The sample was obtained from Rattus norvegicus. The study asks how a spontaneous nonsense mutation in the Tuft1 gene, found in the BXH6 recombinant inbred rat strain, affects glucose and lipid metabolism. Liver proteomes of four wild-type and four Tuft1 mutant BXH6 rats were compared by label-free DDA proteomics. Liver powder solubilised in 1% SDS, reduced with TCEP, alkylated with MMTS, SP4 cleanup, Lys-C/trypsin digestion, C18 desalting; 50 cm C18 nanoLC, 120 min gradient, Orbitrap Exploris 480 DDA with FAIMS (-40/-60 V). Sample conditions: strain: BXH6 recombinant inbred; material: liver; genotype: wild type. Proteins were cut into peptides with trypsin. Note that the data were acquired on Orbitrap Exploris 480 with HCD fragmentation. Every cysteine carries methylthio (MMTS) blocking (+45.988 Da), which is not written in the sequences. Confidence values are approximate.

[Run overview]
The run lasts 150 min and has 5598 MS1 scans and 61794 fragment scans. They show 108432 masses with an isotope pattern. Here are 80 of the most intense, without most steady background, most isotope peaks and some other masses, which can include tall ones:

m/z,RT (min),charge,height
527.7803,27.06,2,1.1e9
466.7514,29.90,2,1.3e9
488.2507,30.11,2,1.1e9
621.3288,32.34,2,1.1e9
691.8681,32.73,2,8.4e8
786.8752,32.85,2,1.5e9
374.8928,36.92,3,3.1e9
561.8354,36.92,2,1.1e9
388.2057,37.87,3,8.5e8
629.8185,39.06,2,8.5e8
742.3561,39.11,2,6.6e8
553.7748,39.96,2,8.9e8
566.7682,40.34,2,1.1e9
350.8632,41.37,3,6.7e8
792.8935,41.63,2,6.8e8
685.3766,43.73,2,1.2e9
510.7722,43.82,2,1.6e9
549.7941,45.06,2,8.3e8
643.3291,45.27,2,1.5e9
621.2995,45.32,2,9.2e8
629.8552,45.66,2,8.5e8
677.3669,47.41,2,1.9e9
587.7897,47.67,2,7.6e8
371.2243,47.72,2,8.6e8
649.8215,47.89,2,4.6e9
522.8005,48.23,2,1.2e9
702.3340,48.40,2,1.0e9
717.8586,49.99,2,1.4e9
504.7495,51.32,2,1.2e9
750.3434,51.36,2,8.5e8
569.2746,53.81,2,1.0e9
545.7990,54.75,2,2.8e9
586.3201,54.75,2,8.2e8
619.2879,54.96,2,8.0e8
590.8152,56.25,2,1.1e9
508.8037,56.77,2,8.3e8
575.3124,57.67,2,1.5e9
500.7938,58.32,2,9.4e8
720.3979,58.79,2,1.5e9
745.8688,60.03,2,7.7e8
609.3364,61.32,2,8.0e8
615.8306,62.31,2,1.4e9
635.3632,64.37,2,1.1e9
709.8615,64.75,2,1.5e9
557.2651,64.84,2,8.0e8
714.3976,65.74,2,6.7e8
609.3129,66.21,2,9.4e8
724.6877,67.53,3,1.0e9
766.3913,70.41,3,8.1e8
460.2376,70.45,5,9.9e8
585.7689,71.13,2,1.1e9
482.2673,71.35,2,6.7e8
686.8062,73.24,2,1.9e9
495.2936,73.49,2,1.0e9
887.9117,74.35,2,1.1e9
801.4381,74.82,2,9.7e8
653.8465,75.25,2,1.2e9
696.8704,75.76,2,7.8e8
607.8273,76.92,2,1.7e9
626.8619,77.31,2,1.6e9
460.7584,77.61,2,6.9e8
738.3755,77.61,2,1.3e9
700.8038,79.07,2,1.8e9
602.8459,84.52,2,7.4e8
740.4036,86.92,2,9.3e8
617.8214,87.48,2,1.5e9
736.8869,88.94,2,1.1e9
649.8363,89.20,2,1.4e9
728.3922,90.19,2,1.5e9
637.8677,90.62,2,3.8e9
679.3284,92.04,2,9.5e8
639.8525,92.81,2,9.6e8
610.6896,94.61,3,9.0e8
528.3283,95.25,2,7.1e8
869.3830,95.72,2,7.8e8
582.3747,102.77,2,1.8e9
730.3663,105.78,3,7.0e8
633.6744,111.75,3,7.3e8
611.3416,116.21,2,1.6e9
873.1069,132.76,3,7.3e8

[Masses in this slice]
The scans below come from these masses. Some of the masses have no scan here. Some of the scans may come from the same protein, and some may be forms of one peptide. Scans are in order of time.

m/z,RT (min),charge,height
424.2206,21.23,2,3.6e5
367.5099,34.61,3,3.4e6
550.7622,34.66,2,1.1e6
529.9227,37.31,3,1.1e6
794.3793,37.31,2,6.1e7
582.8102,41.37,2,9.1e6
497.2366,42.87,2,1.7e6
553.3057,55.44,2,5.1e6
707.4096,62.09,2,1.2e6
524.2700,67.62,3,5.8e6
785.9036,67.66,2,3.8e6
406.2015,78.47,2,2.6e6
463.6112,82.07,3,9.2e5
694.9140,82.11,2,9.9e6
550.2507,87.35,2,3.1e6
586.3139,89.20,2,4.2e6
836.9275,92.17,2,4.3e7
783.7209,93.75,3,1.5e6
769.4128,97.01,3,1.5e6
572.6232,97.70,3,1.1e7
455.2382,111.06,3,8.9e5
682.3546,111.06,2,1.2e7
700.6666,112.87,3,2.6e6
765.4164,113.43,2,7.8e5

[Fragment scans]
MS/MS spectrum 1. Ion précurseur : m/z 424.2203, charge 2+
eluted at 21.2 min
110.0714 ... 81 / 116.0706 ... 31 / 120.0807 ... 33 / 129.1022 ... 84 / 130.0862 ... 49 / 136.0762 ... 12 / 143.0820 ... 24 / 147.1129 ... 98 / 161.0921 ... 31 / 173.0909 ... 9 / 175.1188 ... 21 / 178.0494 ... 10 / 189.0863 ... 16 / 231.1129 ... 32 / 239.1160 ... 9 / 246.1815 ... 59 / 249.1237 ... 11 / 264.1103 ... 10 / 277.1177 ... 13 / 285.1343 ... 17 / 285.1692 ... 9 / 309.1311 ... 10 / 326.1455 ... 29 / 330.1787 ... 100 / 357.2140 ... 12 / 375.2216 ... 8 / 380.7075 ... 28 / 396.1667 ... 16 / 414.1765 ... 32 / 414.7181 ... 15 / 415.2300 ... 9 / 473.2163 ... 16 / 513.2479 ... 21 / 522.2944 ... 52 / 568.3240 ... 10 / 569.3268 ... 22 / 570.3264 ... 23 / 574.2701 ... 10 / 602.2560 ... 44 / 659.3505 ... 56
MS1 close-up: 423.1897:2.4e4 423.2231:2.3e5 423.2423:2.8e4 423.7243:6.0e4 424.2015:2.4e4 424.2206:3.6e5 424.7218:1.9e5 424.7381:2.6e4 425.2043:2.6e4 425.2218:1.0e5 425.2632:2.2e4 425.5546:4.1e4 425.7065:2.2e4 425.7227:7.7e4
Leading candidate: STHFEVK (0.99)
Annotation: 110.0714 immonium H, 120.0807 immonium F, 129.1022 y(1)-H2O, 130.0862 y(1)-NH3, 147.1129 y(1), 161.0921 a(2), 189.0863 b(2), 239.1160 TH internal, 246.1815 y(2), 249.1237 FE-CO internal, 277.1177 FE internal, 285.1343 HF internal, 326.1455 b(3), 330.1787 y(5)(2+), 357.2140 y(3)-H2O, 375.2216 y(3), 380.7075 y(6)(2+), 396.1667 HFE-H2O internal, 414.1765 HFE internal, 473.2163 b(4), 513.2479 HFEV internal, 522.2944 y(4), 602.2560 b(5), 659.3505 y(5)

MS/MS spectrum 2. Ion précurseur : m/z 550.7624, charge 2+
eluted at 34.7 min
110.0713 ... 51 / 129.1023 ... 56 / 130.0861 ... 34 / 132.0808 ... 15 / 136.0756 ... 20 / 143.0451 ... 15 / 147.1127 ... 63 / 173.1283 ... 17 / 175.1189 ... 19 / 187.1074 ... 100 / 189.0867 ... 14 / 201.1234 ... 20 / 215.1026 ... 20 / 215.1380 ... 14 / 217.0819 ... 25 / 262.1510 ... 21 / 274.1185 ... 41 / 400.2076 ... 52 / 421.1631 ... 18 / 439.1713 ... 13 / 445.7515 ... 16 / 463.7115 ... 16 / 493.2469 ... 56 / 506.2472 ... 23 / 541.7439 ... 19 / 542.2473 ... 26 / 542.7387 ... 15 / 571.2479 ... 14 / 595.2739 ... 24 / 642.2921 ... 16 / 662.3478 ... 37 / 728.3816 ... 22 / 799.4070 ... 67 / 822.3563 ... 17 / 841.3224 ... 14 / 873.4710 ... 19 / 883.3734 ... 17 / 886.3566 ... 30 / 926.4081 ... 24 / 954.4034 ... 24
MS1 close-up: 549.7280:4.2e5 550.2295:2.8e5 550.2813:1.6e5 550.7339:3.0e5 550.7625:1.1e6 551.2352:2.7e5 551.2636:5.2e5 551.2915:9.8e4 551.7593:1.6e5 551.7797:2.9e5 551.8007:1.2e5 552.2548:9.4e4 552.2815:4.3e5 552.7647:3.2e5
Leading candidate: DWHRPCLK (0.99)
Annotation: 110.0713 immonium H, 129.1023 y(1)-H2O, 130.0861 y(1)-NH3, 147.1127 y(1), 274.1185 a(2), 400.2076 y(6)(2+), 421.1631 b(6)(2+), 439.1713 b(3), 493.2469 y(7)(2+), 506.2472 y(4), 542.2473 p-NH3(2+), 595.2739 b(4), 662.3478 y(5), 799.4070 y(6), 841.3224 b(6), 926.4081 a(7), 954.4034 b(7)

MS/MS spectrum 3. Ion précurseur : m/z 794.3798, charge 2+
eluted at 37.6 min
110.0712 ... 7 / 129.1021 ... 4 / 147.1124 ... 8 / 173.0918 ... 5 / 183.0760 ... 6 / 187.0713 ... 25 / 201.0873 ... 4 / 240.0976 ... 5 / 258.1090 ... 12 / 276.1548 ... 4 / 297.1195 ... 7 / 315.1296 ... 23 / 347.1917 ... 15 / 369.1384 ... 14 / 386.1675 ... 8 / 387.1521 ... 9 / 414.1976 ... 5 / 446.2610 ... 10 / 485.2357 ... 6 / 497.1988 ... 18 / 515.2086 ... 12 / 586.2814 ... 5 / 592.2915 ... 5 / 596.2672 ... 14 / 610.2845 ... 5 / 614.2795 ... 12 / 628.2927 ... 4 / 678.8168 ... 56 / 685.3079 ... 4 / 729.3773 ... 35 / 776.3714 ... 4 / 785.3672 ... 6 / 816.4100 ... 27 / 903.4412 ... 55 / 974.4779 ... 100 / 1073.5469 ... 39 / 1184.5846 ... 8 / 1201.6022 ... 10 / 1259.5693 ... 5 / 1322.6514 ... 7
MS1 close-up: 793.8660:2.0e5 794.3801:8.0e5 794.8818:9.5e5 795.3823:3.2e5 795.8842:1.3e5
Leading candidate: EAGEQVASSPADVAEK (0.99)
Annotation: 129.1021 y(1)-H2O, 147.1124 y(1), 173.0918 a(2), 183.0760 b(2)-H2O, 187.0713 GE internal, 201.0873 b(2), 240.0976 b(3)-H2O, 258.1090 b(3), 276.1548 y(2), 297.1195 GEQ-H2O internal, 315.1296 GEQ internal, 347.1917 y(3), 369.1384 b(4)-H2O, 386.1675 AGEQ internal, 387.1521 b(4), 414.1976 GEQV internal, 446.2610 y(4), 497.1988 b(5)-H2O, 515.2086 b(5), 586.2814 a(6), 596.2672 b(6)-H2O, 614.2795 b(6), 685.3079 b(7), 729.3773 y(7), 785.3672 p-H2O(2+), 816.4100 y(8), 903.4412 y(9), 974.4779 y(10), 1073.5469 y(11), 1184.5846 y(12)-NH3, 1201.6022 y(12)

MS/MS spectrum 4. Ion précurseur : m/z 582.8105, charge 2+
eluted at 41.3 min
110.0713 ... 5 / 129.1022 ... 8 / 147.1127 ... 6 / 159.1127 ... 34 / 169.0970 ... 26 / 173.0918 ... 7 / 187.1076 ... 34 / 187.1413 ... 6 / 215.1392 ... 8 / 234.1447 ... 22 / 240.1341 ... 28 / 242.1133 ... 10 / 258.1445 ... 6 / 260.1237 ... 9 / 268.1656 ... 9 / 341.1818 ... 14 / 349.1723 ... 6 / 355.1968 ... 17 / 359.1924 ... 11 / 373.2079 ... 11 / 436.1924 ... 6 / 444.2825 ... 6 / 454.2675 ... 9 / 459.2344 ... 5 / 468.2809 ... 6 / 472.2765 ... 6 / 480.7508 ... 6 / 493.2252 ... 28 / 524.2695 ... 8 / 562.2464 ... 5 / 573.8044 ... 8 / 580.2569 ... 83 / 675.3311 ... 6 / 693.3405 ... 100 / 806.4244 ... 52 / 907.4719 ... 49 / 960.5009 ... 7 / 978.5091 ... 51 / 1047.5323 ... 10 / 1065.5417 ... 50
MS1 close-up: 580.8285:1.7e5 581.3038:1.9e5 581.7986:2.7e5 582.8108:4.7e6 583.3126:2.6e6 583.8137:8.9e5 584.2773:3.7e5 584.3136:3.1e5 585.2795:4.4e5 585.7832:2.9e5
Leading candidate: VSATLLSGSDSK (0.99)
Annotation: 129.1022 y(1)-H2O, 147.1127 y(1), 159.1127 a(2), 169.0970 b(2)-H2O, 173.0918 AT internal, 187.1076 b(2), 215.1392 TL internal, 234.1447 y(2), 240.1341 b(3)-H2O, 242.1133 SAT-H2O internal, 258.1445 b(3), 260.1237 SAT internal, 341.1818 b(4)-H2O, 349.1723 y(3), 359.1924 b(4), 373.2079 SATL internal, 444.2825 a(5), 454.2675 b(5)-H2O, 472.2765 b(5), 480.7508 y(10)-H2O(2+), 493.2252 y(5), 524.2695 y(11)-H2O(2+), 562.2464 y(6)-H2O, 573.8044 p-H2O(2+), 580.2569 y(6), 675.3311 y(7)-H2O, 693.3405 y(7), 806.4244 y(8), 907.4719 y(9), 960.5009 y(10)-H2O, 978.5091 y(10), 1047.5323 y(11)-H2O, 1065.5417 y(11)

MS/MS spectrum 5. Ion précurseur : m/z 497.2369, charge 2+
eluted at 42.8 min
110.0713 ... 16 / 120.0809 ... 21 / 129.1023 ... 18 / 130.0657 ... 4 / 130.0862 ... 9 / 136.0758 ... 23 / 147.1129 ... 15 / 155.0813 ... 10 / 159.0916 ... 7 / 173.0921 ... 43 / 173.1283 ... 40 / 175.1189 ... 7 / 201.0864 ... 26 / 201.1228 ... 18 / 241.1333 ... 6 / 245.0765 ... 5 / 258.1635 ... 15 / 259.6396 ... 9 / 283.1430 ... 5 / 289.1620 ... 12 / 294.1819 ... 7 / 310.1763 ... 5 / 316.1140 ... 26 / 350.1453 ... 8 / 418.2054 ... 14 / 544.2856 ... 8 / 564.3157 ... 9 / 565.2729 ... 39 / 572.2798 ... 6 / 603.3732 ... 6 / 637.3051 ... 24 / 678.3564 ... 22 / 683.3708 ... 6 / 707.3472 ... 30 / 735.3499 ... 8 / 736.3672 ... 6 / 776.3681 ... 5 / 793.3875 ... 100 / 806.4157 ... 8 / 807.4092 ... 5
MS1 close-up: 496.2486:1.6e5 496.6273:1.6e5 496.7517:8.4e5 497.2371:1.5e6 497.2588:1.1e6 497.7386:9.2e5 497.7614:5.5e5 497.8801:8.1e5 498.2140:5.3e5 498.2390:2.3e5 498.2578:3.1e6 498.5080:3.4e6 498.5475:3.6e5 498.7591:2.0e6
Leading candidate: AEDLFENR (0.99)
Annotation: 120.0809 immonium F, 173.0921 a(2), 175.1189 y(1), 201.0864 b(2), 245.0765 ED internal, 283.1430 y(4)(2+), 289.1620 y(2), 316.1140 b(3), 418.2054 y(3), 565.2729 y(4), 678.3564 y(5), 793.3875 y(6)

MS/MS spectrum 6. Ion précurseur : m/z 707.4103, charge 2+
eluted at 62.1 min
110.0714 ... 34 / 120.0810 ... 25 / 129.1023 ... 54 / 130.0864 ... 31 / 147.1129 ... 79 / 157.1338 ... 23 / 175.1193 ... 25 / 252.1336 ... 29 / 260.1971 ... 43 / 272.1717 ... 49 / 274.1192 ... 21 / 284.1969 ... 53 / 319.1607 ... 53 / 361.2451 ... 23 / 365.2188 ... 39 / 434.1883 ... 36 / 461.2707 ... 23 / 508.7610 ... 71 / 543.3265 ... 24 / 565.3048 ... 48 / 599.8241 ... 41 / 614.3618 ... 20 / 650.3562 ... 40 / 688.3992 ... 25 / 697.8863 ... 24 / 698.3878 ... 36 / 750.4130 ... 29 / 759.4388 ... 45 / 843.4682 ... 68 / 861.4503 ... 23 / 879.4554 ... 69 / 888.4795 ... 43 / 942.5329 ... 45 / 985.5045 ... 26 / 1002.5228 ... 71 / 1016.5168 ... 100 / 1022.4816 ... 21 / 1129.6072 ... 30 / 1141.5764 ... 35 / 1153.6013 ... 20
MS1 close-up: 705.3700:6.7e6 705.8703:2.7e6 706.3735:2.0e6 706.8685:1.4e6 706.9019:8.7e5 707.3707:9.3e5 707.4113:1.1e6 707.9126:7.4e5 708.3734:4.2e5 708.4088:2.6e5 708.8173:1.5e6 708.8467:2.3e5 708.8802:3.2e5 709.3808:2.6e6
Leading candidate: LASSLVTQAPISAR (0.90)
Annotation: 157.1338 a(2), 175.1193 y(1), 543.3265 y(5), 614.3618 y(6), 843.4682 y(8), 942.5329 y(9)
Further peaks fit a co-eluting peptide: EPALNEANLSNLK [z=2] - 147.1129 y(1), 260.1971 y(2), 461.2707 y(4), 688.3992 y(6), 759.4388 y(7), 888.4795 y(8), 1002.5228 y(9)

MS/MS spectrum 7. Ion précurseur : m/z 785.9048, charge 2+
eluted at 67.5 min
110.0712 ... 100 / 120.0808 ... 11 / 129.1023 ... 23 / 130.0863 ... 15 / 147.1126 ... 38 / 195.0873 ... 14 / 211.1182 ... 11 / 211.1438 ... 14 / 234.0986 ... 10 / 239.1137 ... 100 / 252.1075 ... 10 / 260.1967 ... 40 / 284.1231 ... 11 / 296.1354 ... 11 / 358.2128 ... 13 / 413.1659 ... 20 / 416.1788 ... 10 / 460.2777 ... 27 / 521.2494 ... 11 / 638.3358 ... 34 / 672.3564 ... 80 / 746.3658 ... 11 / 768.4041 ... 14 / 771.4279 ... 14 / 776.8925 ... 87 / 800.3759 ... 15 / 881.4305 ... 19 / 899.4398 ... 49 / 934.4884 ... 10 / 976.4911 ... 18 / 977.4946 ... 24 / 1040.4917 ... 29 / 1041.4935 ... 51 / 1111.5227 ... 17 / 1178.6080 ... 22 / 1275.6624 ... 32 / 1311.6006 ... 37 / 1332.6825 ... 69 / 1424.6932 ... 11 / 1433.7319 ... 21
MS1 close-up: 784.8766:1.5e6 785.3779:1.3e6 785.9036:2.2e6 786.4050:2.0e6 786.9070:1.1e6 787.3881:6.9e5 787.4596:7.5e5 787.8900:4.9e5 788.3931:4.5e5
Leading candidate: HTGPPFYVPDAELK (0.99)
Annotation: 110.0712 immonium H, 120.0808 immonium F, 129.1023 y(1)-H2O, 130.0863 y(1)-NH3, 147.1126 y(1), 211.1182 a(2), 239.1137 b(2), 260.1967 y(2), 284.1231 PDA internal, 296.1354 b(3), 413.1659 PDAE internal, 460.2777 y(4), 638.3358 y(11)(2+), 672.3564 y(6), 771.4279 y(7), 776.8925 p-H2O(2+), 800.3759 b(7), 881.4305 b(8)-H2O, 899.4398 b(8), 934.4884 y(8), 1111.5227 b(10), 1178.6080 y(10), 1275.6624 y(11), 1311.6006 b(12), 1332.6825 y(12), 1424.6932 b(13), 1433.7319 y(13)

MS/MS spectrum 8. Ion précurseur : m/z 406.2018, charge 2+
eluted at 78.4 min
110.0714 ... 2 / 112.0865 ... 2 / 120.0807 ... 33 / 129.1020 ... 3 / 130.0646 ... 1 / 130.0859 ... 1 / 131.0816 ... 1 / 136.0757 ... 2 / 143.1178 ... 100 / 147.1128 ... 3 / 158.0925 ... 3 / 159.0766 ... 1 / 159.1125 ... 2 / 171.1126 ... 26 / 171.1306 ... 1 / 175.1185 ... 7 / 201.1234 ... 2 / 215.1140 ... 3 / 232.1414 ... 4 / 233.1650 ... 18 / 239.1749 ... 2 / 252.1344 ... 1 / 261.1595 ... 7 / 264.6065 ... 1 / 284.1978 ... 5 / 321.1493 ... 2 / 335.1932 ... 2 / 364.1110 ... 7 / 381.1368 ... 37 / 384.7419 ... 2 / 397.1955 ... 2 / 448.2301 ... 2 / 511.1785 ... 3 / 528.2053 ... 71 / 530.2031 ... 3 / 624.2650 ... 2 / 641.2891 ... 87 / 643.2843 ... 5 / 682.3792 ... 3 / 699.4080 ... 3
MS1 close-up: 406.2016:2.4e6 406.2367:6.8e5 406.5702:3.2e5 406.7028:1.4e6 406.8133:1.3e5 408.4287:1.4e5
Leading candidate: GILFCGR (0.99)
Annotation: 112.0865 immonium R-NH3, 120.0807 immonium F, 143.1178 a(2), 158.0925 y(1)-NH3, 171.1126 b(2), 175.1185 y(1), 215.1140 y(2)-NH3, 232.1414 y(2), 233.1650 LF-CO internal, 261.1595 LF internal, 264.6065 y(4)(2+), 284.1978 b(3), 321.1493 y(5)(2+), 364.1110 y(3)-NH3, 381.1368 y(3), 397.1955 p-H2O(2+), 511.1785 y(4)-NH3, 528.2053 y(4), 624.2650 y(5)-NH3, 641.2891 y(5)

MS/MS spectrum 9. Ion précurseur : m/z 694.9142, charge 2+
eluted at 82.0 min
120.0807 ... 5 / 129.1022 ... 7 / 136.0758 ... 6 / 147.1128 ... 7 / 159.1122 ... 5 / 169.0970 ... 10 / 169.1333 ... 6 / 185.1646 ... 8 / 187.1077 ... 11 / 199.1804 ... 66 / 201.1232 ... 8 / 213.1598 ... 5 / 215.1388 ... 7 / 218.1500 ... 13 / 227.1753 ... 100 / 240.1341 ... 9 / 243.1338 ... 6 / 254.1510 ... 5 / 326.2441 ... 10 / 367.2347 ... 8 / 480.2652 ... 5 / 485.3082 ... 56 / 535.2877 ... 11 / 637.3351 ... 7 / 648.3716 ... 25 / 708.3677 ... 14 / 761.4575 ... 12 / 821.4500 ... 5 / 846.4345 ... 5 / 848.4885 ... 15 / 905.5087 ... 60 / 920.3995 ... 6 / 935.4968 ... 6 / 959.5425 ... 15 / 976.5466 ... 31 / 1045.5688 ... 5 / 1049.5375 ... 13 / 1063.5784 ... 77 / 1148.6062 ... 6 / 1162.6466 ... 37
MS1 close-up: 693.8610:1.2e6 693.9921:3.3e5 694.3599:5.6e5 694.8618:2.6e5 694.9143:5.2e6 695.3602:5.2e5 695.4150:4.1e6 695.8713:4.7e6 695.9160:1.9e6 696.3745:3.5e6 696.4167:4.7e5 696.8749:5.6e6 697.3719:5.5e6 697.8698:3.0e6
Leading candidate: LLVSAGSLYPAVAK (0.99)
Annotation: 129.1022 y(1)-H2O, 136.0758 immonium Y, 147.1128 y(1), 159.1122 VS-CO internal, 169.0970 PA internal, 185.1646 LV-CO internal, 187.1077 VS internal, 199.1804 a(2), 201.1232 y(2)-NH3, 213.1598 LV internal, 218.1500 y(2), 227.1753 b(2), 326.2441 b(3), 480.2652 y(10)-NH3(2+), 485.3082 y(5), 648.3716 y(6), 761.4575 y(7), 848.4885 y(8), 905.5087 y(9), 976.5466 y(10), 1045.5688 y(11)-H2O, 1063.5784 y(11), 1162.6466 y(12)
Further peaks fit a co-eluting peptide: ELVNNLAEIYGR [z=2] - 243.1338 b(2), 637.3351 y(5), 708.3677 y(6), 821.4500 y(7), 935.4968 y(8), 1049.5375 y(9), 1148.6062 y(10)

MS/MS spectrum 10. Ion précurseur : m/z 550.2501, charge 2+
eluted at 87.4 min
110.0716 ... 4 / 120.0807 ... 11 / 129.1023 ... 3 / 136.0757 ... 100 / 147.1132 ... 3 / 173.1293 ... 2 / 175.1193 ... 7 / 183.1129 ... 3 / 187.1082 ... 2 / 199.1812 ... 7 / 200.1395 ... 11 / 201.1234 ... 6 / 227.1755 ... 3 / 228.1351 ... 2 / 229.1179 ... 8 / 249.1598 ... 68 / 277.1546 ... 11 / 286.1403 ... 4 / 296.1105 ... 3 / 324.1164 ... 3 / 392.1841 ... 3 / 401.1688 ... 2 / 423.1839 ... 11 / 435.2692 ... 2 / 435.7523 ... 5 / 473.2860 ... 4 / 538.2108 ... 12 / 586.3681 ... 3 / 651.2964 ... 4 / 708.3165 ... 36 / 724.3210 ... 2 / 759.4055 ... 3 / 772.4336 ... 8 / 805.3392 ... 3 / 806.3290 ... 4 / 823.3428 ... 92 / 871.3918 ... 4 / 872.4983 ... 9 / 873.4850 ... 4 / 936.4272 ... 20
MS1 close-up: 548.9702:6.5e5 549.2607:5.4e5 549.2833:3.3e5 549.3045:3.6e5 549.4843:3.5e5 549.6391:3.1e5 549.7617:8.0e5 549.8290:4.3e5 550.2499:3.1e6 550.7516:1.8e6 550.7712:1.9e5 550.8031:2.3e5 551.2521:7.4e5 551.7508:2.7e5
Leading candidate: YLDGLDVCR (0.99)
Annotation: 136.0757 immonium Y, 175.1193 y(1), 201.1234 LD-CO internal, 229.1179 LD internal, 249.1598 a(2), 277.1546 b(2), 286.1403 LDG internal, 324.1164 y(2), 392.1841 b(3), 401.1688 DGLD internal, 423.1839 y(3), 538.2108 y(4), 651.2964 y(5), 708.3165 y(6), 805.3392 y(7)-H2O, 823.3428 y(7), 936.4272 y(8)

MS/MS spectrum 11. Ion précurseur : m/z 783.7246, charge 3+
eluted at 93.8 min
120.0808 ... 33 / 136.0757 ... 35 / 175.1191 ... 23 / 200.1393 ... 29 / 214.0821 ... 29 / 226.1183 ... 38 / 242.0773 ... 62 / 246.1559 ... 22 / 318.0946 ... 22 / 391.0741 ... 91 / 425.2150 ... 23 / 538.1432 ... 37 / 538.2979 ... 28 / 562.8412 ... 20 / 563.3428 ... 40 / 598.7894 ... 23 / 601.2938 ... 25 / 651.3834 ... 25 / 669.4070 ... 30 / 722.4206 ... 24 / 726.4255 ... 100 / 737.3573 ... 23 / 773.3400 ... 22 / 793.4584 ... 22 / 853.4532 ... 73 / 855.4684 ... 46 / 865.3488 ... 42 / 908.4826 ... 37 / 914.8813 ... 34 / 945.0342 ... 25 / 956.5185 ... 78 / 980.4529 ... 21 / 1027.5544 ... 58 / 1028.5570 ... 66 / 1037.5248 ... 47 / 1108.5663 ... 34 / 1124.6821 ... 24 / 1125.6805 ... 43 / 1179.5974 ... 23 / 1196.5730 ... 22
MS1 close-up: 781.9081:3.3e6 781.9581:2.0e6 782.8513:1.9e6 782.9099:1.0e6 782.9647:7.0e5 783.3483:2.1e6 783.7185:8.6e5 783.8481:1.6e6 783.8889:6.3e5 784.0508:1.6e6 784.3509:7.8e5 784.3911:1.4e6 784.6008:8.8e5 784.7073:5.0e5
Leading candidate: ERPAAAVSAPCAAAEDAAILYSR (0.90)
Annotation: 136.0757 immonium Y, 175.1191 y(1), 318.0946 APC internal, 425.2150 y(3), 538.2979 y(4), 651.3834 y(5), 722.4206 y(6), 793.4584 y(7), 853.4532 b(9), 908.4826 y(8), 1037.5248 y(9), 1108.5663 y(10), 1179.5974 y(11)

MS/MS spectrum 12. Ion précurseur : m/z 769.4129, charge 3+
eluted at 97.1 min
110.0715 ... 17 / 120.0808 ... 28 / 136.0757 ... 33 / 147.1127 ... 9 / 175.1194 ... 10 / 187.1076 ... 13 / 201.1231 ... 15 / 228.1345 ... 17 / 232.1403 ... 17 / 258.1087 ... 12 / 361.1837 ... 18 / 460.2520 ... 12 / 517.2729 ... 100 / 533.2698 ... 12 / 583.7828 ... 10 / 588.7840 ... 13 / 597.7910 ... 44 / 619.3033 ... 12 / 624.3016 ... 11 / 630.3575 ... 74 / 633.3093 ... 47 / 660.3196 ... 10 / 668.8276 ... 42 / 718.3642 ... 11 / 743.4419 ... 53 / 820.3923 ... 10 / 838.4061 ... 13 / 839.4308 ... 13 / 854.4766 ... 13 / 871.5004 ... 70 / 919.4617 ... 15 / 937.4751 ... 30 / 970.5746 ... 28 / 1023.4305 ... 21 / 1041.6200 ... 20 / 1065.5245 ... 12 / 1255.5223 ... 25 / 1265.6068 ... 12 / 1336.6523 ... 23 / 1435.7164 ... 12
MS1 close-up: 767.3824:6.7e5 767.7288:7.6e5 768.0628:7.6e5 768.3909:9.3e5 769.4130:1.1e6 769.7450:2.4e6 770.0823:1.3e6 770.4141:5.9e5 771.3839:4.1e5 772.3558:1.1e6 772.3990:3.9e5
Leading candidate: EVSSVHQAVQEAAVQLLGVEGR (0.99)
Annotation: 110.0715 immonium H, 175.1194 y(1), 187.1076 VS internal, 201.1231 a(2), 228.1345 VQ internal, 232.1403 y(2), 258.1087 QE internal, 361.1837 y(3), 460.2520 y(4), 517.2729 y(5), 533.2698 b(10)(2+), 588.7840 b(11)-H2O(2+), 597.7910 b(11)(2+), 624.3016 b(12)-H2O(2+), 630.3575 y(6), 633.3093 b(12)(2+), 660.3196 b(13)-NH3(2+), 668.8276 b(13)(2+), 718.3642 b(14)(2+), 743.4419 y(7), 820.3923 b(8)-H2O, 838.4061 b(8), 854.4766 y(8)-NH3, 871.5004 y(8), 919.4617 b(9)-H2O, 937.4751 b(9), 970.5746 y(9), 1065.5245 b(10), 1265.6068 b(12), 1336.6523 b(13), 1435.7164 b(14)

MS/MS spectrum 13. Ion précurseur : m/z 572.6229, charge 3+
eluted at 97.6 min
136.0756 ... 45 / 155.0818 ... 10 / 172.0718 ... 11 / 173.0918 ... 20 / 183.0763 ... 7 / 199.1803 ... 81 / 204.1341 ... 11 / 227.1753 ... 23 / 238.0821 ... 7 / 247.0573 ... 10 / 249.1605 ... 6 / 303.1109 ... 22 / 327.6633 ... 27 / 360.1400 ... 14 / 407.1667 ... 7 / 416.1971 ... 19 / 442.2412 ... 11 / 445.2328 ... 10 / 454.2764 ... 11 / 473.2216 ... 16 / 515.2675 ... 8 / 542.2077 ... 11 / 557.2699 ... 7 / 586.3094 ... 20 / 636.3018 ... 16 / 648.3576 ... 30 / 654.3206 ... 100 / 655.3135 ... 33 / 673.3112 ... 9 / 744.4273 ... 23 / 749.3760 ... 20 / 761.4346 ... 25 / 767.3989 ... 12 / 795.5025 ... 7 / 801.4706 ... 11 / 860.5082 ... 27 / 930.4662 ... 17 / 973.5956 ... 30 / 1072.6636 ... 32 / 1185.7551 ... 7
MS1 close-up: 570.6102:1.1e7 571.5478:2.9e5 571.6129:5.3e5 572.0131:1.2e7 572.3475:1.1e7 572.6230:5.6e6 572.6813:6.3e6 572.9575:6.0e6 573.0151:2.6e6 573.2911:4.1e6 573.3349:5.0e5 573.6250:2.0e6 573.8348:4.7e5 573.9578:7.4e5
Leading candidate: EAPCILIYIPDGHTK (0.90)
Annotation: 136.0756 immonium Y, 173.0918 a(2), 183.0763 b(2)-H2O, 327.6633 y(6)(2+), 360.1400 PCI internal, 407.1667 PDGH internal, 442.2412 y(4), 473.2216 PCIL internal, 542.2077 b(5)-H2O, 557.2699 y(5), 586.3094 PCILI internal, 636.3018 y(6)-H2O, 654.3206 y(6), 673.3112 b(6), 749.3760 y(13)-H2O(2+), 767.3989 y(7), 930.4662 y(8)

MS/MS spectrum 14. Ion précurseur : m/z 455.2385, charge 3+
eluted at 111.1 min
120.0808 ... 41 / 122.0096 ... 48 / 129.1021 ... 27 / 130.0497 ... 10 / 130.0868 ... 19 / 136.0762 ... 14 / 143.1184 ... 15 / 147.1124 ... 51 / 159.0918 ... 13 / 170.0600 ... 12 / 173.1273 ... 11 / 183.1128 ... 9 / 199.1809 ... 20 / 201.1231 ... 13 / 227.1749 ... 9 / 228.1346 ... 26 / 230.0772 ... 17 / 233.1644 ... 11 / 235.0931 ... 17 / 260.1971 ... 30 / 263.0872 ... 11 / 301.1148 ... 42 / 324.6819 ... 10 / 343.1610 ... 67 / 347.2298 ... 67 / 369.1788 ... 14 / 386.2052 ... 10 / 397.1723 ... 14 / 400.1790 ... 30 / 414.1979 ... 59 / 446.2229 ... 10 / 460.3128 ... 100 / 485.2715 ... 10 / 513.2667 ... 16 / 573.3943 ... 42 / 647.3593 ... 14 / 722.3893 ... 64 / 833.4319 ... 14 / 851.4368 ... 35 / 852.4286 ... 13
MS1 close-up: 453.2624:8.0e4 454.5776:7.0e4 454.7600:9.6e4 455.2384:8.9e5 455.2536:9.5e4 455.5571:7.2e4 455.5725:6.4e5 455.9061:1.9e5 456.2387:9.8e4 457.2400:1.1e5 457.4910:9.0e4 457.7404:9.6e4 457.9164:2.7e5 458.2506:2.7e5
Leading candidate: INDAVECLLSLK (0.99)
Annotation: 129.1021 y(1)-H2O, 130.0868 y(1)-NH3, 147.1124 y(1), 173.1273 LS-CO internal, 183.1128 LS-H2O internal, 199.1809 LL-CO internal, 201.1231 LS internal, 227.1749 LL internal, 228.1346 b(2), 230.0772 ND internal, 235.0931 CL-CO internal, 260.1971 y(2), 263.0872 CL internal, 301.1148 NDA internal, 343.1610 b(3), 347.2298 y(3), 386.2052 a(4), 397.1723 b(4)-NH3, 414.1979 b(4), 460.3128 y(4), 485.2715 a(5), 513.2667 b(5), 573.3943 y(5), 722.3893 y(6), 833.4319 y(7)-H2O, 851.4368 y(7)

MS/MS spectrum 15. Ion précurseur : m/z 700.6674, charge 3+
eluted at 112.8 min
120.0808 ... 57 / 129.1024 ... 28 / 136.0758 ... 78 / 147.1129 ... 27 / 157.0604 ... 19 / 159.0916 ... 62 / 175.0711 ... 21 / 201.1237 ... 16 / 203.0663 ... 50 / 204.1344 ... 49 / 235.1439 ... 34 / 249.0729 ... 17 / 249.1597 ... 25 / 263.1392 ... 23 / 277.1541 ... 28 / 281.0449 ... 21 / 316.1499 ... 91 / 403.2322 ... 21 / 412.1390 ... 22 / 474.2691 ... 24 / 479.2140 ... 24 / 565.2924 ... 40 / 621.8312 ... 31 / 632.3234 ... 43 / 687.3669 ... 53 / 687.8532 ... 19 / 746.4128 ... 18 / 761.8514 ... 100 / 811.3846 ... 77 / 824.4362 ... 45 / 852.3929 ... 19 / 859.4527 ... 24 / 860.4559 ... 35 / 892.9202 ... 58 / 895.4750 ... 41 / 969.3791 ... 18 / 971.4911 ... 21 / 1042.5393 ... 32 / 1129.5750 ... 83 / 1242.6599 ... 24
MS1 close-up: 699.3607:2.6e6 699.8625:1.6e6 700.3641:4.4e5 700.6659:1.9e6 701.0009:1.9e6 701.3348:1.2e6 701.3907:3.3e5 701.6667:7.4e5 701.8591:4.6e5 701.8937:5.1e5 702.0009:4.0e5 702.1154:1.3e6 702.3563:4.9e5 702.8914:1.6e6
Leading candidate: SDIYVCMISFAHNVAAQGK (0.99)
Annotation: 120.0808 immonium F, 129.1024 y(1)-H2O, 136.0758 immonium Y, 147.1129 y(1), 175.0711 a(2), 201.1237 IS internal, 203.0663 b(2), 204.1344 y(2), 235.1439 YV-CO internal, 249.0729 VC internal, 249.1597 IY-CO internal, 263.1392 YV internal, 277.1541 IY internal, 281.0449 CM internal, 316.1499 b(3), 403.2322 y(4), 412.1390 YVC internal, 474.2691 y(5), 479.2140 b(4), 565.2924 y(11)(2+), 621.8312 y(12)(2+), 761.8514 y(14)(2+), 811.3846 y(15)(2+), 824.4362 y(8), 892.9202 y(16)(2+), 895.4750 y(9), 1042.5393 y(10), 1129.5750 y(11), 1242.6599 y(12)

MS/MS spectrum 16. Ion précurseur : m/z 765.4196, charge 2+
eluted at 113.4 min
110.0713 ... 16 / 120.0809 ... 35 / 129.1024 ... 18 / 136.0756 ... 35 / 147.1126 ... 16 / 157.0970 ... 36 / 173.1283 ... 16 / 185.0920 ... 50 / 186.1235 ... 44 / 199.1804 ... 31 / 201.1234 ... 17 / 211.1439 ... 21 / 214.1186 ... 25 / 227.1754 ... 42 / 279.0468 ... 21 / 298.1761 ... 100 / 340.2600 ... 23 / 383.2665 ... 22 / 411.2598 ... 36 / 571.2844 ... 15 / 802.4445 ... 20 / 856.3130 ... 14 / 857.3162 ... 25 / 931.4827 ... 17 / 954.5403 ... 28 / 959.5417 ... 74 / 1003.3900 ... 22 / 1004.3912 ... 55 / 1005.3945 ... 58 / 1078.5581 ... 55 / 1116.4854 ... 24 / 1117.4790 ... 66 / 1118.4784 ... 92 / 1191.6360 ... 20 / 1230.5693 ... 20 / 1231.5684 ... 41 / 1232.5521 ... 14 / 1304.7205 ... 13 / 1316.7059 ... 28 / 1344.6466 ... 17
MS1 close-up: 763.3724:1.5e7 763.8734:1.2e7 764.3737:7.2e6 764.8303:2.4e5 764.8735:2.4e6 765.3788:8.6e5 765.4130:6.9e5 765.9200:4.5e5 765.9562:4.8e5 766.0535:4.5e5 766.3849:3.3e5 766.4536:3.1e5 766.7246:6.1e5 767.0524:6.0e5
Leading candidate: NVSGNVPLAVCGLLK (0.60)
Annotation: 129.1024 y(1)-H2O, 147.1126 y(1), 186.1235 a(2), 214.1186 b(2), 571.2844 b(6), 959.5417 y(9), 1316.7059 y(13)

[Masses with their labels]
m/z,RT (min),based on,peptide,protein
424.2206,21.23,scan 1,STHFEVK,C4
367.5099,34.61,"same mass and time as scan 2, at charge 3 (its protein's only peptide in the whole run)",DWHRPCLK,Crip1 (rests on one peptide)
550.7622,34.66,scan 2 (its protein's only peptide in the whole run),DWHRPCLK,Crip1 (rests on one peptide)
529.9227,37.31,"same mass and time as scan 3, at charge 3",EAGEQVASSPADVAEK,Hibadh
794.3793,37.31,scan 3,EAGEQVASSPADVAEK,Hibadh
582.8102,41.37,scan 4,VSATLLSGSDSK,C4
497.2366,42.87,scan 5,AEDLFENR,Larp4b
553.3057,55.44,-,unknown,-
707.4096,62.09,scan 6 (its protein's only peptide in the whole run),LASSLVTQAPISAR,Tti1 (rests on one peptide)
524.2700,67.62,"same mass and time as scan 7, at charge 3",HTGPPFYVPDAELK,Tpmt
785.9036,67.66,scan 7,HTGPPFYVPDAELK,Tpmt
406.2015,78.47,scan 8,GILFCGR,Serpinb6a
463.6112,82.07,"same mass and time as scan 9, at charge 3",LLVSAGSLYPAVAK,C4
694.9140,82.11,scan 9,LLVSAGSLYPAVAK,C4
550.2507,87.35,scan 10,YLDGLDVCR,Ggcx
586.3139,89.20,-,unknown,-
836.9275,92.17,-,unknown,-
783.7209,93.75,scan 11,ERPAAAVSAPCAAAEDAAILYSR,Eprs1
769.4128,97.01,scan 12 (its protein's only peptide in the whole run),EVSSVHQAVQEAAVQLLGVEGR,Fars2 (rests on one peptide)
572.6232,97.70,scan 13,EAPCILIYIPDGHTK,Eprs1
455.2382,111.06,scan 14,INDAVECLLSLK,Eprs1
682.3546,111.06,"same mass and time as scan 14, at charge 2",INDAVECLLSLK,Eprs1
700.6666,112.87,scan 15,SDIYVCMISFAHNVAAQGK,Gdi2
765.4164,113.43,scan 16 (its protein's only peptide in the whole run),NVSGNVPLAVCGLLK (uncertain),"Magix, if the peptide is right (rests on one peptide)"

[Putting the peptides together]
- Scans 1, 4 and 9: 3 peptides of Complement C4 (C4, P08649). These scans cover residues 226-232, 403-414 and 443-456 of its 1737 residues.
- Scans 11, 13 and 14: 3 peptides of Bifunctional glutamate/proline--tRNA ligase (Eprs1, A0A8I6GJ92). These scans cover residues 701-715, 741-763 and 857-868 of its 1519 residues.